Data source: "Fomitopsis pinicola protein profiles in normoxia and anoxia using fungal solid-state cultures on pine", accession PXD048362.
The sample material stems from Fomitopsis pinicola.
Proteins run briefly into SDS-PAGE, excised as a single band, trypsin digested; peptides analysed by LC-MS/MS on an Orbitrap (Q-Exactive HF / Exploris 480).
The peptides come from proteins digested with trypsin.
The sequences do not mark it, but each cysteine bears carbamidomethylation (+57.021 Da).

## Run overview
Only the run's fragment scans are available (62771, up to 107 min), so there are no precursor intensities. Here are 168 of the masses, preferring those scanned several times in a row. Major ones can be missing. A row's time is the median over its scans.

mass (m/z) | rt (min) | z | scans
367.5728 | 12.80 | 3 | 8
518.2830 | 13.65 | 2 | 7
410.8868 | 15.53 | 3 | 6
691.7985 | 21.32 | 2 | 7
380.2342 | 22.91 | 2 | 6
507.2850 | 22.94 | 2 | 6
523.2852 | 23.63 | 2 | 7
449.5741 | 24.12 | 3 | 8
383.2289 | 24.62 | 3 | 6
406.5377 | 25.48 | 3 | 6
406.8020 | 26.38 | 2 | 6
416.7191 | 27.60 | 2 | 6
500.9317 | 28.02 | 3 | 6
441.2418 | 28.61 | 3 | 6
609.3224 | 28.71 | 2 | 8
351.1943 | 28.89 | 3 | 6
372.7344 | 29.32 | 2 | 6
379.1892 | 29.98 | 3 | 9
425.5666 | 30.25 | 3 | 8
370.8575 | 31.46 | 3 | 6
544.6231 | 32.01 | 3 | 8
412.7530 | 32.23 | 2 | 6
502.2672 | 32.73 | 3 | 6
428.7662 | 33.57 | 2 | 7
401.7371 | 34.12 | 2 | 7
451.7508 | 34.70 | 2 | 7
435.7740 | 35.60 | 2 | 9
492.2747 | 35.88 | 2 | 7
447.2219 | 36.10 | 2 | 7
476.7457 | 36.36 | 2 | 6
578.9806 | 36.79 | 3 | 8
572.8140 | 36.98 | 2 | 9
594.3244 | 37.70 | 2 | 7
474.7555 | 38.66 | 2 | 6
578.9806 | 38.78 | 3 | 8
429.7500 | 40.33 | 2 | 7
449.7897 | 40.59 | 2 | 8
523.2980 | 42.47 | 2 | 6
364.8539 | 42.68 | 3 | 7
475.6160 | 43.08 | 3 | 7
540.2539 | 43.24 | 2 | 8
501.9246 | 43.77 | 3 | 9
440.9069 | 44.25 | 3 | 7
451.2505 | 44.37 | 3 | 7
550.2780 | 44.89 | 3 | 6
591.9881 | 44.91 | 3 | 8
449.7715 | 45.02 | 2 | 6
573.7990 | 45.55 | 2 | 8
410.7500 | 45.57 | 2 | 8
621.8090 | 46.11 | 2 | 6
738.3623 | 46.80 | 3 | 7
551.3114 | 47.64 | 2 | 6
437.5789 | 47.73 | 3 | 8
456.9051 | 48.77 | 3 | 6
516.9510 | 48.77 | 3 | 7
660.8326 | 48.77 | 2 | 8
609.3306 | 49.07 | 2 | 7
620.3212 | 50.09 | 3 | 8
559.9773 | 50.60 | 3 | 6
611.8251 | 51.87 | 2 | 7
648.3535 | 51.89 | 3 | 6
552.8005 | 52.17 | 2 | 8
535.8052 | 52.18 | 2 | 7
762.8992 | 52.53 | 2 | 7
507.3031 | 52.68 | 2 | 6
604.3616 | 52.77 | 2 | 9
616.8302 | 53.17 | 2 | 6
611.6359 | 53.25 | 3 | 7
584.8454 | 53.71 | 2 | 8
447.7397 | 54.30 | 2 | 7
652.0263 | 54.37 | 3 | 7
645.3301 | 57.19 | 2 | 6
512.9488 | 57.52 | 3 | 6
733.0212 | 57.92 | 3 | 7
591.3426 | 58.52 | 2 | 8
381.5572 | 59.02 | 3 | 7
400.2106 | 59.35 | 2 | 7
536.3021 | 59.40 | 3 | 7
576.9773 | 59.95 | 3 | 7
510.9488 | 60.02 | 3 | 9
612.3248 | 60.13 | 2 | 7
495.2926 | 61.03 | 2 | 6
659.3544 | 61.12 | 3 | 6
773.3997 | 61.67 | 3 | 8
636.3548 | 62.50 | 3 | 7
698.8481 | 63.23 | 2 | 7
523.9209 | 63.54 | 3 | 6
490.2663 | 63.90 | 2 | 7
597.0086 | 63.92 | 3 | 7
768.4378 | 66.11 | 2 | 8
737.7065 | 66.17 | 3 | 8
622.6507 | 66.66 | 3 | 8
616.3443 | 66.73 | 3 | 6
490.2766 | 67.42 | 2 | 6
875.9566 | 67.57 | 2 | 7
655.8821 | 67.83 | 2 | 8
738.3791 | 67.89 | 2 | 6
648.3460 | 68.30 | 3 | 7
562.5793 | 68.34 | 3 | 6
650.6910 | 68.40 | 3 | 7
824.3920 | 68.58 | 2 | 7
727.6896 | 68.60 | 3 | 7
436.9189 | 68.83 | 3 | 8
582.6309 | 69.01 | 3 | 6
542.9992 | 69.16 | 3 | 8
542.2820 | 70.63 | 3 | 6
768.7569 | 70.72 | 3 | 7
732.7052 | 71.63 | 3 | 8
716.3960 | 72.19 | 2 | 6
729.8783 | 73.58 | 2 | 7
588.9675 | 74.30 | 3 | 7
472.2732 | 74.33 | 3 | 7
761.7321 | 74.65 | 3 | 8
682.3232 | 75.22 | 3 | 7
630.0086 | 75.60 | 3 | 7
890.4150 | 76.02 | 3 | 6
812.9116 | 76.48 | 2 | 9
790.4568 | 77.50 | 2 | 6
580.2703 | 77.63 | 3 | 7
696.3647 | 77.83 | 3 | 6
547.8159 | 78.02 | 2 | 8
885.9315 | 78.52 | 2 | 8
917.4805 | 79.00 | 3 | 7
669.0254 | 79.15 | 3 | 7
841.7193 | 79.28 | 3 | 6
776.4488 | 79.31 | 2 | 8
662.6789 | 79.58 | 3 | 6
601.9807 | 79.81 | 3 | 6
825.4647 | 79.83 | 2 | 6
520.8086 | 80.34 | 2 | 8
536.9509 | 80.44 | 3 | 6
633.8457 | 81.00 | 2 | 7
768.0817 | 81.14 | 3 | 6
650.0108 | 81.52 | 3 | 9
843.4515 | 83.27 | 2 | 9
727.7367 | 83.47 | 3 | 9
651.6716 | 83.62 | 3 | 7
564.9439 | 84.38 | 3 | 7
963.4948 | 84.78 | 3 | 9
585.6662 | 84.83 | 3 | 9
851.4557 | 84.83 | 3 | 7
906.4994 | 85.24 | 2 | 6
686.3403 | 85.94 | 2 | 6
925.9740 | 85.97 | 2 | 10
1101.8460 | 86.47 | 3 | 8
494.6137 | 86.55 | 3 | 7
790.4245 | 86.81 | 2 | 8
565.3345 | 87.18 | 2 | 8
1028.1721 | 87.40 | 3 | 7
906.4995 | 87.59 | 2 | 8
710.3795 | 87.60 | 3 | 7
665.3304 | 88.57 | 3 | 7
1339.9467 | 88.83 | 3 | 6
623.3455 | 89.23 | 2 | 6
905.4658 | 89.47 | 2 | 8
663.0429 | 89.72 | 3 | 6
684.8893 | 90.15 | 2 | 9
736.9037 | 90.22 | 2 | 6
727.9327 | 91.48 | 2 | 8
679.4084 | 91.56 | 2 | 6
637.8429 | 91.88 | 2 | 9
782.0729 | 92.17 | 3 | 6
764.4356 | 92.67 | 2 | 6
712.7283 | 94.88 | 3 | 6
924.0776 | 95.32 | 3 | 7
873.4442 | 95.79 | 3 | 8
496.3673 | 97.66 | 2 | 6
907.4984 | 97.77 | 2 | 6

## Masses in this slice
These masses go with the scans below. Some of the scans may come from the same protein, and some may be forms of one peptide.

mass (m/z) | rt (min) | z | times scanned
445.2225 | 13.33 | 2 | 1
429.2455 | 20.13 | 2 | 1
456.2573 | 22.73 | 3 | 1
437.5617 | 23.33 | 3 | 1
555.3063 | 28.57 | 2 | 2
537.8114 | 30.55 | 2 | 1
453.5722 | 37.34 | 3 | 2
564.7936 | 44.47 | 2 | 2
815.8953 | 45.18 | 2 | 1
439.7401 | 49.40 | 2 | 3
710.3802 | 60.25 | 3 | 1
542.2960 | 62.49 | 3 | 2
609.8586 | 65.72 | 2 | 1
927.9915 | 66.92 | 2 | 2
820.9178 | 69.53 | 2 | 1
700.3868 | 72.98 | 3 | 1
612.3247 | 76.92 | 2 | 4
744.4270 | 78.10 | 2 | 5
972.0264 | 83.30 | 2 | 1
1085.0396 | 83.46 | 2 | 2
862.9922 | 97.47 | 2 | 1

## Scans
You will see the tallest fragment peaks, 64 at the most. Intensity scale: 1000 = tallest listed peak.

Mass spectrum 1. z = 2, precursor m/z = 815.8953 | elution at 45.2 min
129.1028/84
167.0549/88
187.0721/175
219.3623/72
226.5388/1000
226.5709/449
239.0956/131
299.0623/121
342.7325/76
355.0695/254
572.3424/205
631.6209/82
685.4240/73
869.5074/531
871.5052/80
Proposed sequence: GEEEDTTPSLPSQIK (probable, 90%)
Assignments: {"y1-H2O": 129.1028, "b2": 187.0721, "y5": 572.3424, "y6": 685.4240, "y8": 869.5074}

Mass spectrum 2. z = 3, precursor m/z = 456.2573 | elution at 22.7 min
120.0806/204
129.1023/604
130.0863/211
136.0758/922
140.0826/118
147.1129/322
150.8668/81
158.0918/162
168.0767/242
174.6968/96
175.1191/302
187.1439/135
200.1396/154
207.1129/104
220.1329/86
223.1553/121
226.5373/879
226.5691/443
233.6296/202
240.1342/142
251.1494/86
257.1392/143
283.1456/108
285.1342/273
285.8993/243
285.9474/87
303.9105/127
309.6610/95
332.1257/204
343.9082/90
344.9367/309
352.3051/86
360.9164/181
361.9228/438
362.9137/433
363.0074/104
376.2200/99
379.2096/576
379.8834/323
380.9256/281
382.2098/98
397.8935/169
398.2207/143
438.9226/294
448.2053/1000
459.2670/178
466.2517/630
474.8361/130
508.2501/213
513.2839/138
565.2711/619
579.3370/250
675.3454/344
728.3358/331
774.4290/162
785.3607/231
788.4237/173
Proposed sequence: TRAHLLTDNLGR (probable, 90%)
Assignments: {"y1-NH3": 158.0918, "y1": 175.1191, "b4^2": 233.6296, "y4": 459.2670, "b4": 466.2517, "b5": 579.3370, "y6": 675.3454, "y7": 788.4237}
Further peaks fit a co-eluting peptide: QGYGEGFR, charge 2, m/z 457.21; its peaks: y3 379.2096, y4 508.2501, y5 565.2711, y6 728.3358, y7 785.3607

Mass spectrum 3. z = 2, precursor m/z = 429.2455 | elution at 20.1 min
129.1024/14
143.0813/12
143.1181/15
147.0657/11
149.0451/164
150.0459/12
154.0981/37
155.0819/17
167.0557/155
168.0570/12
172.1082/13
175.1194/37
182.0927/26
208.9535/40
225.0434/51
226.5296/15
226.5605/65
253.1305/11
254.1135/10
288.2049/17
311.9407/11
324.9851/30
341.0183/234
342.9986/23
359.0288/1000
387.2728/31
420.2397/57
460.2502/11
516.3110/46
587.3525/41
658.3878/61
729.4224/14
Proposed sequence: QAAAEVLR (confident, 99%)
Assignments: {"a2": 172.1082, "y1": 175.1194, "b2-H2O": 182.0927, "b3-H2O": 253.1305, "b3-NH3": 254.1135, "y2": 288.2049, "y3": 387.2728, "precursor-H2O^2": 420.2397, "y4": 516.3110, "y5": 587.3525, "y6": 658.3878, "y7": 729.4224}

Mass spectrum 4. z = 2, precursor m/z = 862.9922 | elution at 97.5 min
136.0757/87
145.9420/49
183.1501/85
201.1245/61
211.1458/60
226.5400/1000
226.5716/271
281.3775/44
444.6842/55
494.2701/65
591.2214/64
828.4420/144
Proposed sequence: SLLPILLM[+15.9949]PAAWQQK (possible, 60%) / none of these (possible, 40%)
Assignments: {"b2": 201.1245, "y7": 828.4420}

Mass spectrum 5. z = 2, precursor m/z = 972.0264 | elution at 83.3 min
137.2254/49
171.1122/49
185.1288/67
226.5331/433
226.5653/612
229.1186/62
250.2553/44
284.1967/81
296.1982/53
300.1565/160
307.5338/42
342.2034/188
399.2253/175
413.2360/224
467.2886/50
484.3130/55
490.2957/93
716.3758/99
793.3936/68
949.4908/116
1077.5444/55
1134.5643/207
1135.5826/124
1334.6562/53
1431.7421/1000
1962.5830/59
Proposed sequence: LDLAVPSLGGAGVSTDTLTR (probable, 90%)
Assignments: {"int(AV)": 171.1122, "int(LA)": 185.1288, "b2": 229.1186, "int(LAV)": 284.1967, "int(DLA)": 300.1565, "b3": 342.2034, "b4": 413.2360, "y4": 490.2957, "y15^2": 716.3758, "y7": 793.3936, "y9": 949.4908, "y11": 1077.5444, "y12": 1134.5643, "y15": 1431.7421}

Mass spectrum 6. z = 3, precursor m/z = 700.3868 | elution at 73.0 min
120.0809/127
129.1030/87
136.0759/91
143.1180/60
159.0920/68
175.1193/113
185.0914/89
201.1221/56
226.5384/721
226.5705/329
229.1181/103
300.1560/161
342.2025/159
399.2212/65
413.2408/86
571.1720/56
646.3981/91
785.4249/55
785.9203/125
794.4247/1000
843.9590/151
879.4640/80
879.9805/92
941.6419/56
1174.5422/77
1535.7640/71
Relative to scan 5, this peptide measures about 156.10 Da heavier. The peaks in common include that scan's b2, b3 and b4. Moved by the same mass, divided by the ion's charge: that scan's y4 to 646.3981 (y5 here), y15^2 to 794.4247 (y16^2 here).
Proposed sequence: LDLAVPSLGGAGVSTDTLTRR (probable, 90%)
Assignments: {"y1": 175.1193, "int(PS)": 185.0914, "a2": 201.1221, "b2": 229.1181, "int(DLA)": 300.1560, "b3": 342.2025, "int(DLAV)": 399.2212, "b4": 413.2408, "y5": 646.3981, "y16-H2O^2": 785.4249, "y16^2": 794.4247, "y17^2": 843.9590}

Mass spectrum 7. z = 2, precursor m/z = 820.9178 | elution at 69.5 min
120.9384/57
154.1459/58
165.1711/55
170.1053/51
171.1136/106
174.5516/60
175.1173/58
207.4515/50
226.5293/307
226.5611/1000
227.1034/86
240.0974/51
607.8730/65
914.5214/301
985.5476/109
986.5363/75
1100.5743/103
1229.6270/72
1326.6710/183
Proposed sequence: VAGSPEDAPLWTIER (confident, 99%)
Assignments: {"b2": 171.1136, "y1": 175.1173, "y7": 914.5214, "y8": 985.5476, "y9": 1100.5743, "y10": 1229.6270, "y11": 1326.6710}

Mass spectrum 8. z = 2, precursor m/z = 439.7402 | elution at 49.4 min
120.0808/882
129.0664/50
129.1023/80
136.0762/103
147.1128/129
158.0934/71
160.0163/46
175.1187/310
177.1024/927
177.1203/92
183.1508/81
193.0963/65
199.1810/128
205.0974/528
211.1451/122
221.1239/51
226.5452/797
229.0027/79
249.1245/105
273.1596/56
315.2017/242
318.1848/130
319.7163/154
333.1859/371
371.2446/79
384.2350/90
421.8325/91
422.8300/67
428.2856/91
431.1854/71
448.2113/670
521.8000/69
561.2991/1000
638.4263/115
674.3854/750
Proposed sequence: GFLLDSAR (confident, 99%)
Assignments: {"F immonium": 120.0808, "y1-NH3": 158.0934, "y1": 175.1187, "a2": 177.1024, "b2": 205.0974, "b3": 318.1848, "y3": 333.1859, "y4-NH3": 431.1854, "y4": 448.2113, "y5": 561.2991, "y6": 674.3854}

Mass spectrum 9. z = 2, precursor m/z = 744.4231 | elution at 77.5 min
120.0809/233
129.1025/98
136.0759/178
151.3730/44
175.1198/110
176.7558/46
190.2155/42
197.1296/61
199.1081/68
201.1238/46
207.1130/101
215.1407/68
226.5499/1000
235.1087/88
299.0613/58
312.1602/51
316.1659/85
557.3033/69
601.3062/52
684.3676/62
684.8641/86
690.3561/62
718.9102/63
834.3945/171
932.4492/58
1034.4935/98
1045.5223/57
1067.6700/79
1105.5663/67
Proposed sequence: unassigned

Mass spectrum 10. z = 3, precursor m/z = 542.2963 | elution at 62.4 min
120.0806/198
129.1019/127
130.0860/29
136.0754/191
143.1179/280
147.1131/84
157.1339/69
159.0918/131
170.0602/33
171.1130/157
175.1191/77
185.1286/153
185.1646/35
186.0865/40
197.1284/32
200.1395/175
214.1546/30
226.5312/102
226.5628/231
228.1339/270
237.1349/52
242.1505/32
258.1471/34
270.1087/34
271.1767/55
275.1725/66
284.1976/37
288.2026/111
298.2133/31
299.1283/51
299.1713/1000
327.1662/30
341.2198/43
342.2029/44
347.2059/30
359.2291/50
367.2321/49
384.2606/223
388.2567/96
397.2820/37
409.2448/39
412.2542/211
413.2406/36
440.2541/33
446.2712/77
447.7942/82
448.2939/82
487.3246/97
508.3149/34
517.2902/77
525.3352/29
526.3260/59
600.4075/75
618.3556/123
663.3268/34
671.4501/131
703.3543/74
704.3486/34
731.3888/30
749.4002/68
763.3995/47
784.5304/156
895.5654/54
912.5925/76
Proposed sequence: AKDTAIYIMTAVATR (probable, 90%)
Assignments: {"Y immonium": 136.0754, "y1": 175.1191, "b2": 200.1395, "y3": 347.2059, "y4": 446.2712, "y6": 618.3556, "y7-H2O": 731.3888, "y7": 749.4002, "b7": 763.3995}
Further peaks fit a co-eluting peptide: AVQLALVLQK, charge 2, m/z 541.85; its peaks: y1 147.1131, b2 171.1130, y2 275.1725, b3 299.1713, y3 388.2567, b4 412.2542, y4 487.3246, y5 600.4075, y6 671.4501, y7 784.5304, y8 912.5925

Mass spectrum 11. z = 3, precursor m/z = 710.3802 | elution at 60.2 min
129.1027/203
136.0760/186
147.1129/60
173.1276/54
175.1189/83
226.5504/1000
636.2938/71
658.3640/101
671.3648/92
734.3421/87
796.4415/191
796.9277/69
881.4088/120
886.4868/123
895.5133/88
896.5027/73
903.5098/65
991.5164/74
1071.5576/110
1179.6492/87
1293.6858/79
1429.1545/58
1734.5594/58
Proposed sequence: SWVRPAVVYGGADINQQLR (probable, 90%)
Assignments: {"Y immonium": 136.0760, "y1": 175.1189, "y5": 658.3640, "b7": 796.4415, "y7": 886.4868, "b8": 895.5133, "y10": 1071.5576}

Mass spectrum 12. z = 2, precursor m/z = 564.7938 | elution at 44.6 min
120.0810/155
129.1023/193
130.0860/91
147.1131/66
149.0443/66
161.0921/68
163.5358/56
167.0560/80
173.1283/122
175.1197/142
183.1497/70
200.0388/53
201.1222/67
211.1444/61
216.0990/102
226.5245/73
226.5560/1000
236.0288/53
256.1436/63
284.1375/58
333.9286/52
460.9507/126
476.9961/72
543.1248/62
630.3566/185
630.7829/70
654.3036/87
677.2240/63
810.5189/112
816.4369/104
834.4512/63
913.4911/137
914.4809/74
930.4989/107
Proposed sequence: unassigned

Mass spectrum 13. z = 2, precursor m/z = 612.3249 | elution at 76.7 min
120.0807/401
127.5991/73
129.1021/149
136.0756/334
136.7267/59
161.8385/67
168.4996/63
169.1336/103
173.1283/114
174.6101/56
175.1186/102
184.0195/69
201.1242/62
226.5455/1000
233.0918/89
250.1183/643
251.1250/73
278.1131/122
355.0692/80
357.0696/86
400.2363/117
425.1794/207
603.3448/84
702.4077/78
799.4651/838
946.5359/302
Proposed sequence: NYFPVSDILR (confident, 99%)
Assignments: {"F immonium": 120.0807, "Y immonium": 136.0756, "y1": 175.1186, "a2": 250.1183, "b2": 278.1131, "y7^2": 400.2363, "b3": 425.1794, "y5": 603.3448, "y6": 702.4077, "y7": 799.4651, "y8": 946.5359}

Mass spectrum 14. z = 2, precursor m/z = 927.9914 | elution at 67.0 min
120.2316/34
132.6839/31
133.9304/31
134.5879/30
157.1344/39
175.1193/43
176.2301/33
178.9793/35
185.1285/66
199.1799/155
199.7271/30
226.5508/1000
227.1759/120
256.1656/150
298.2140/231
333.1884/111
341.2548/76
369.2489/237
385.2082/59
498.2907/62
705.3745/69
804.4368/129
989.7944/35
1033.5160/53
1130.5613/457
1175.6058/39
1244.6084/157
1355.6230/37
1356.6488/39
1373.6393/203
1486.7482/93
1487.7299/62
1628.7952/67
Proposed sequence: IIAAIENPNDVCVISAR (probable, 90%)
Assignments: {"int(IA-CO)": 157.1344, "y1": 175.1193, "int(IA)": 185.1285, "a2": 199.1799, "b2": 227.1759, "int(IAA)": 256.1656, "b3": 298.2140, "y3": 333.1884, "a4": 341.2548, "b4": 369.2489, "int(AAIE)": 385.2082, "y6": 705.3745, "y7": 804.4368, "y9": 1033.5160, "y10": 1130.5613, "y11": 1244.6084, "y12-H2O": 1355.6230, "y12": 1373.6393, "y13": 1486.7482, "y15": 1628.7952}

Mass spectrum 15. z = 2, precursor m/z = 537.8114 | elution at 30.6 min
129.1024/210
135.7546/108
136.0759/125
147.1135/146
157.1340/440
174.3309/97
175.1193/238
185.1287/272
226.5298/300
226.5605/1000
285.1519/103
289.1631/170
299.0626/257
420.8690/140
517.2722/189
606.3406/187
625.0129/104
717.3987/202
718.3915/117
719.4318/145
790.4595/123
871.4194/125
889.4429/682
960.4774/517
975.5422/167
Proposed sequence: VGQALSASLTK (confident, 99%)
Assignments: {"a2": 129.1024, "y1": 147.1135, "b3": 285.1519, "y6": 606.3406, "y7": 719.4318, "y8": 790.4595, "y10": 975.5422}

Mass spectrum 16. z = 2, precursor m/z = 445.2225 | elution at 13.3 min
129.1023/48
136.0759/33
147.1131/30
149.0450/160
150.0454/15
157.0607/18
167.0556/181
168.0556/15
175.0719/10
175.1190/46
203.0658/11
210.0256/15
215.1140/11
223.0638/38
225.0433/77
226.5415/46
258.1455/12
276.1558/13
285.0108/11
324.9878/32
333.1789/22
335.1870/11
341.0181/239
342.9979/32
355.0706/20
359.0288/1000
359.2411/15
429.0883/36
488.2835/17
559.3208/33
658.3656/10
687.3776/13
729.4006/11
Proposed sequence: SDQAELAR (probable, 90%)
Assignments: {"a2": 175.0719, "y1": 175.1190, "b2": 203.0658, "y6-H2O^2": 335.1870, "y3": 359.2411, "y4": 488.2835, "y5": 559.3208, "y6": 687.3776}

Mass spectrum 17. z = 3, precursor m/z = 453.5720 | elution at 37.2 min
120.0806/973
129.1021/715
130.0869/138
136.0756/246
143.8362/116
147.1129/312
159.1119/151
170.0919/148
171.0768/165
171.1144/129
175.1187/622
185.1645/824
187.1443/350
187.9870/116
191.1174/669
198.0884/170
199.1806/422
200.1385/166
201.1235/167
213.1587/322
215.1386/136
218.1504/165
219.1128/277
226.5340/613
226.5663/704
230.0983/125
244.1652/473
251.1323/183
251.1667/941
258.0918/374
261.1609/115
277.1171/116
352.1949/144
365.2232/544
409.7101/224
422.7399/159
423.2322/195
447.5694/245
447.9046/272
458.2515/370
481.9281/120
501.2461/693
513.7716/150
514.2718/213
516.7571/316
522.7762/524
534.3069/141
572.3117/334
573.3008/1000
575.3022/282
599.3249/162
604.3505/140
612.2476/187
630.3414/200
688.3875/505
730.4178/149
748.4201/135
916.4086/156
Proposed sequence: unassigned

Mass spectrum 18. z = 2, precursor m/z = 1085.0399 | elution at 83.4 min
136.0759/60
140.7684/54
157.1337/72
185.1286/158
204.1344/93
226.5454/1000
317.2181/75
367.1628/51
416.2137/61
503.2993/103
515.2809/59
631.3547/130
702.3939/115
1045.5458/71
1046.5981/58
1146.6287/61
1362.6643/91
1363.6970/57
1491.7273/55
Proposed sequence: ALVSSGYESETTEIAGAWIGK (confident, 99%)
Assignments: {"Y immonium": 136.0759, "a2": 157.1337, "b2": 185.1286, "y2": 204.1344, "y3": 317.2181, "y4": 503.2993, "b6": 515.2809, "y6": 631.3547, "y7": 702.3939, "y11": 1146.6287, "y14": 1491.7273}

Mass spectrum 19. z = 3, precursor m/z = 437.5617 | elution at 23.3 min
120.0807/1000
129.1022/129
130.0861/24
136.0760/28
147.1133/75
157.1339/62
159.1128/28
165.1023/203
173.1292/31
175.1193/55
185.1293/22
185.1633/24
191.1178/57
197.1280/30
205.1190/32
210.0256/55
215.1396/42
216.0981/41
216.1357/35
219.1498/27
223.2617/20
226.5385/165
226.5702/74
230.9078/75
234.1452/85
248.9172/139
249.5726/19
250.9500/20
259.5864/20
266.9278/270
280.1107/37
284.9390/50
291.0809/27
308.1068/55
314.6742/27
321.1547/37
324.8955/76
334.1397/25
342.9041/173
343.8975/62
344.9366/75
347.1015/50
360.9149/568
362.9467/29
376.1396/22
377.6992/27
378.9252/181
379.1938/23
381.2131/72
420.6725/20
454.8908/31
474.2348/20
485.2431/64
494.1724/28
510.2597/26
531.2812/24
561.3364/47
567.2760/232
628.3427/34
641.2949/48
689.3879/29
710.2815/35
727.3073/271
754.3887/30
Proposed sequence: ELVSQIHEEAR (possible, 40%) / none of these (possible, 60%)
Assignments: {"y1": 175.1193, "a2": 215.1396, "y5^2": 321.1547, "y6^2": 377.6992, "y8^2": 485.2431, "y5": 641.2949, "y6": 754.3887}
Further peaks fit a co-eluting peptide: FCGEFSK, charge 2, m/z 437.69; its peaks: y1 147.1133, y2 234.1452, b2 308.1068, y3 381.2131, b4 494.1724, y4 510.2597, y5 567.2760, y6 727.3073

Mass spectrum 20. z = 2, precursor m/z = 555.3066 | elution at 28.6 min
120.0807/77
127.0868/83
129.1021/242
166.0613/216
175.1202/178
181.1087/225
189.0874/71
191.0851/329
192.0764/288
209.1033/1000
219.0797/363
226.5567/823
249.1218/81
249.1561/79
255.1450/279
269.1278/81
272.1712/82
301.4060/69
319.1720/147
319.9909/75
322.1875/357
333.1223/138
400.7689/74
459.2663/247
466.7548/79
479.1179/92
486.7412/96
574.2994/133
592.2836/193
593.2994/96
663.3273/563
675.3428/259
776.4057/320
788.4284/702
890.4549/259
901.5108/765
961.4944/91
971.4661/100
Compared with scan 2, the neutral mass is about 257.15 Da lighter. The peaks in common include scan 2's y1, y4, y6 and y7. Moved by the same mass: scan 2's b4 to 209.1033 (b2 here), b5 to 322.1875 (b3 here).
Proposed sequence: AHLLTDNLGR (confident, 99%)
Assignments: {"y1": 175.1202, "a2": 181.1087, "b2": 209.1033, "b3": 322.1875, "y4": 459.2663, "y5": 574.2994, "y6": 675.3428, "y7": 788.4284, "y8": 901.5108}
Further peaks fit a co-eluting peptide: M[+15.9949]ANLACIGSR, charge 2, m/z 554.77; its peaks: b2 219.0797, y3 319.1720, b3 333.1223, y5 592.2836, y6 663.3273, y7 776.4057, y8 890.4549, y9 961.4944

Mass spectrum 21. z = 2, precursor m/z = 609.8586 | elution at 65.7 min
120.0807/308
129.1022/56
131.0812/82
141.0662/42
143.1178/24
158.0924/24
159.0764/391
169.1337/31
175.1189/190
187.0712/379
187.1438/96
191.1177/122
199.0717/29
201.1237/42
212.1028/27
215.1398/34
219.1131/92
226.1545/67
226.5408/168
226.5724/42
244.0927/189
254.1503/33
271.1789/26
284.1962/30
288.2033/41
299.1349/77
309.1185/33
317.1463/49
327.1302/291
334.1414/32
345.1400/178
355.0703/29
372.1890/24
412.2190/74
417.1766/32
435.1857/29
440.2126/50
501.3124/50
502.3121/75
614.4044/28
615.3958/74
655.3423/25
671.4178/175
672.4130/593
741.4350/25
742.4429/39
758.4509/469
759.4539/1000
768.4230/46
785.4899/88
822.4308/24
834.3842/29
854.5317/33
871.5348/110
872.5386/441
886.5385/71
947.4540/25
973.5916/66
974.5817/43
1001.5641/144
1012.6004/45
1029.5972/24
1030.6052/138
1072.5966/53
Proposed sequence: RLYERKPTR (unlikely, 15%) / GILLTAYSPVGK (unlikely, 15%) / none of these (likely, 70%)
Assignments for the first candidate: {"y1-NH3": 158.0924, "y1": 175.1189, "y4": 501.3124}
Further peaks fit a co-eluting peptide: DAGTISGLNVLR, charge 2, m/z 608.34; its peaks: b2 187.0712, b3 244.0927, y2 288.2033, b4 345.1400, y6 671.4178, y7 758.4509, y8 871.5348

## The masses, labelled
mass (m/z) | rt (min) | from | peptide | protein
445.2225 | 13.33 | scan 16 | SDQAELAR | DNA helicase (S8F9L6)
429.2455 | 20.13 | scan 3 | QAAAEVLR | Importin N-terminal domain-containing protein (S8DQW8)
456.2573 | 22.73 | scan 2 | TRAHLLTDNLGR | Beta-hexosaminidase (S8EE03)
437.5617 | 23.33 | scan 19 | ELVSQIHEEAR (only a guess) | RNA helicase (S8ECM0), if the peptide is right
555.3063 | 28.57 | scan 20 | AHLLTDNLGR | Beta-hexosaminidase (S8EE03)
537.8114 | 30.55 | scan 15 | VGQALSASLTK | NADP-dependent oxidoreductase domain-containing protein (S8EP97)
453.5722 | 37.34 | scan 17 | not assigned | -
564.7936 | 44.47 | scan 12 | not assigned | -
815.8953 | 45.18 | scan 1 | GEEEDTTPSLPSQIK | Importin N-terminal domain-containing protein (S8DQW8)
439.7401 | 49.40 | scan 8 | GFLLDSAR | Beta-hexosaminidase (S8EE03)
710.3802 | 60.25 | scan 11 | SWVRPAVVYGGADINQQLR | RNA helicase (S8ECM0)
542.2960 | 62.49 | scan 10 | AKDTAIYIMTAVATR | Importin N-terminal domain-containing protein (S8DQW8)
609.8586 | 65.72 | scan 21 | RLYERKPTR (only a guess) | -
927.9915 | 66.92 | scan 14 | IIAAIENPNDVCVISAR | RPS0
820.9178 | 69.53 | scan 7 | VAGSPEDAPLWTIER | pyridoxal 5'-phosphate synthase (S8EM71)
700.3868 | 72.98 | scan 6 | LDLAVPSLGGAGVSTDTLTRR | Importin N-terminal domain-containing protein (S8DQW8)
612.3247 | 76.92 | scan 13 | NYFPVSDILR | Beta-hexosaminidase (S8EE03)
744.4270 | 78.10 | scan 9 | not assigned | -
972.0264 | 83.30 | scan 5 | LDLAVPSLGGAGVSTDTLTR | Importin N-terminal domain-containing protein (S8DQW8)
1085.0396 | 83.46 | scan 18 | ALVSSGYESETTEIAGAWIGK | Importin N-terminal domain-containing protein (S8DQW8)
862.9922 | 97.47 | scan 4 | SLLPILLM[+15.9949]PAAWQQK (uncertain) | Importin N-terminal domain-containing protein (S8DQW8), if the peptide is right

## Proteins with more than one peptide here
- Scans 1, 3, 5, 6, 10 and 18: 6 peptides of Importin N-terminal domain-containing protein (FOMPIDRAFT_1025652, S8DQW8, Fomitopsis schrenkii). These scans cover residues 251-265, 372-421 and 436-450 of its 989 residues. Scan 4 may belong here too.
- Scans 2, 8, 13 and 20: 4 peptides of Beta-hexosaminidase (FOMPIDRAFT_129075, S8EE03, Fomitopsis schrenkii). These scans cover residues 68-79 and 187-204 of its 560 residues.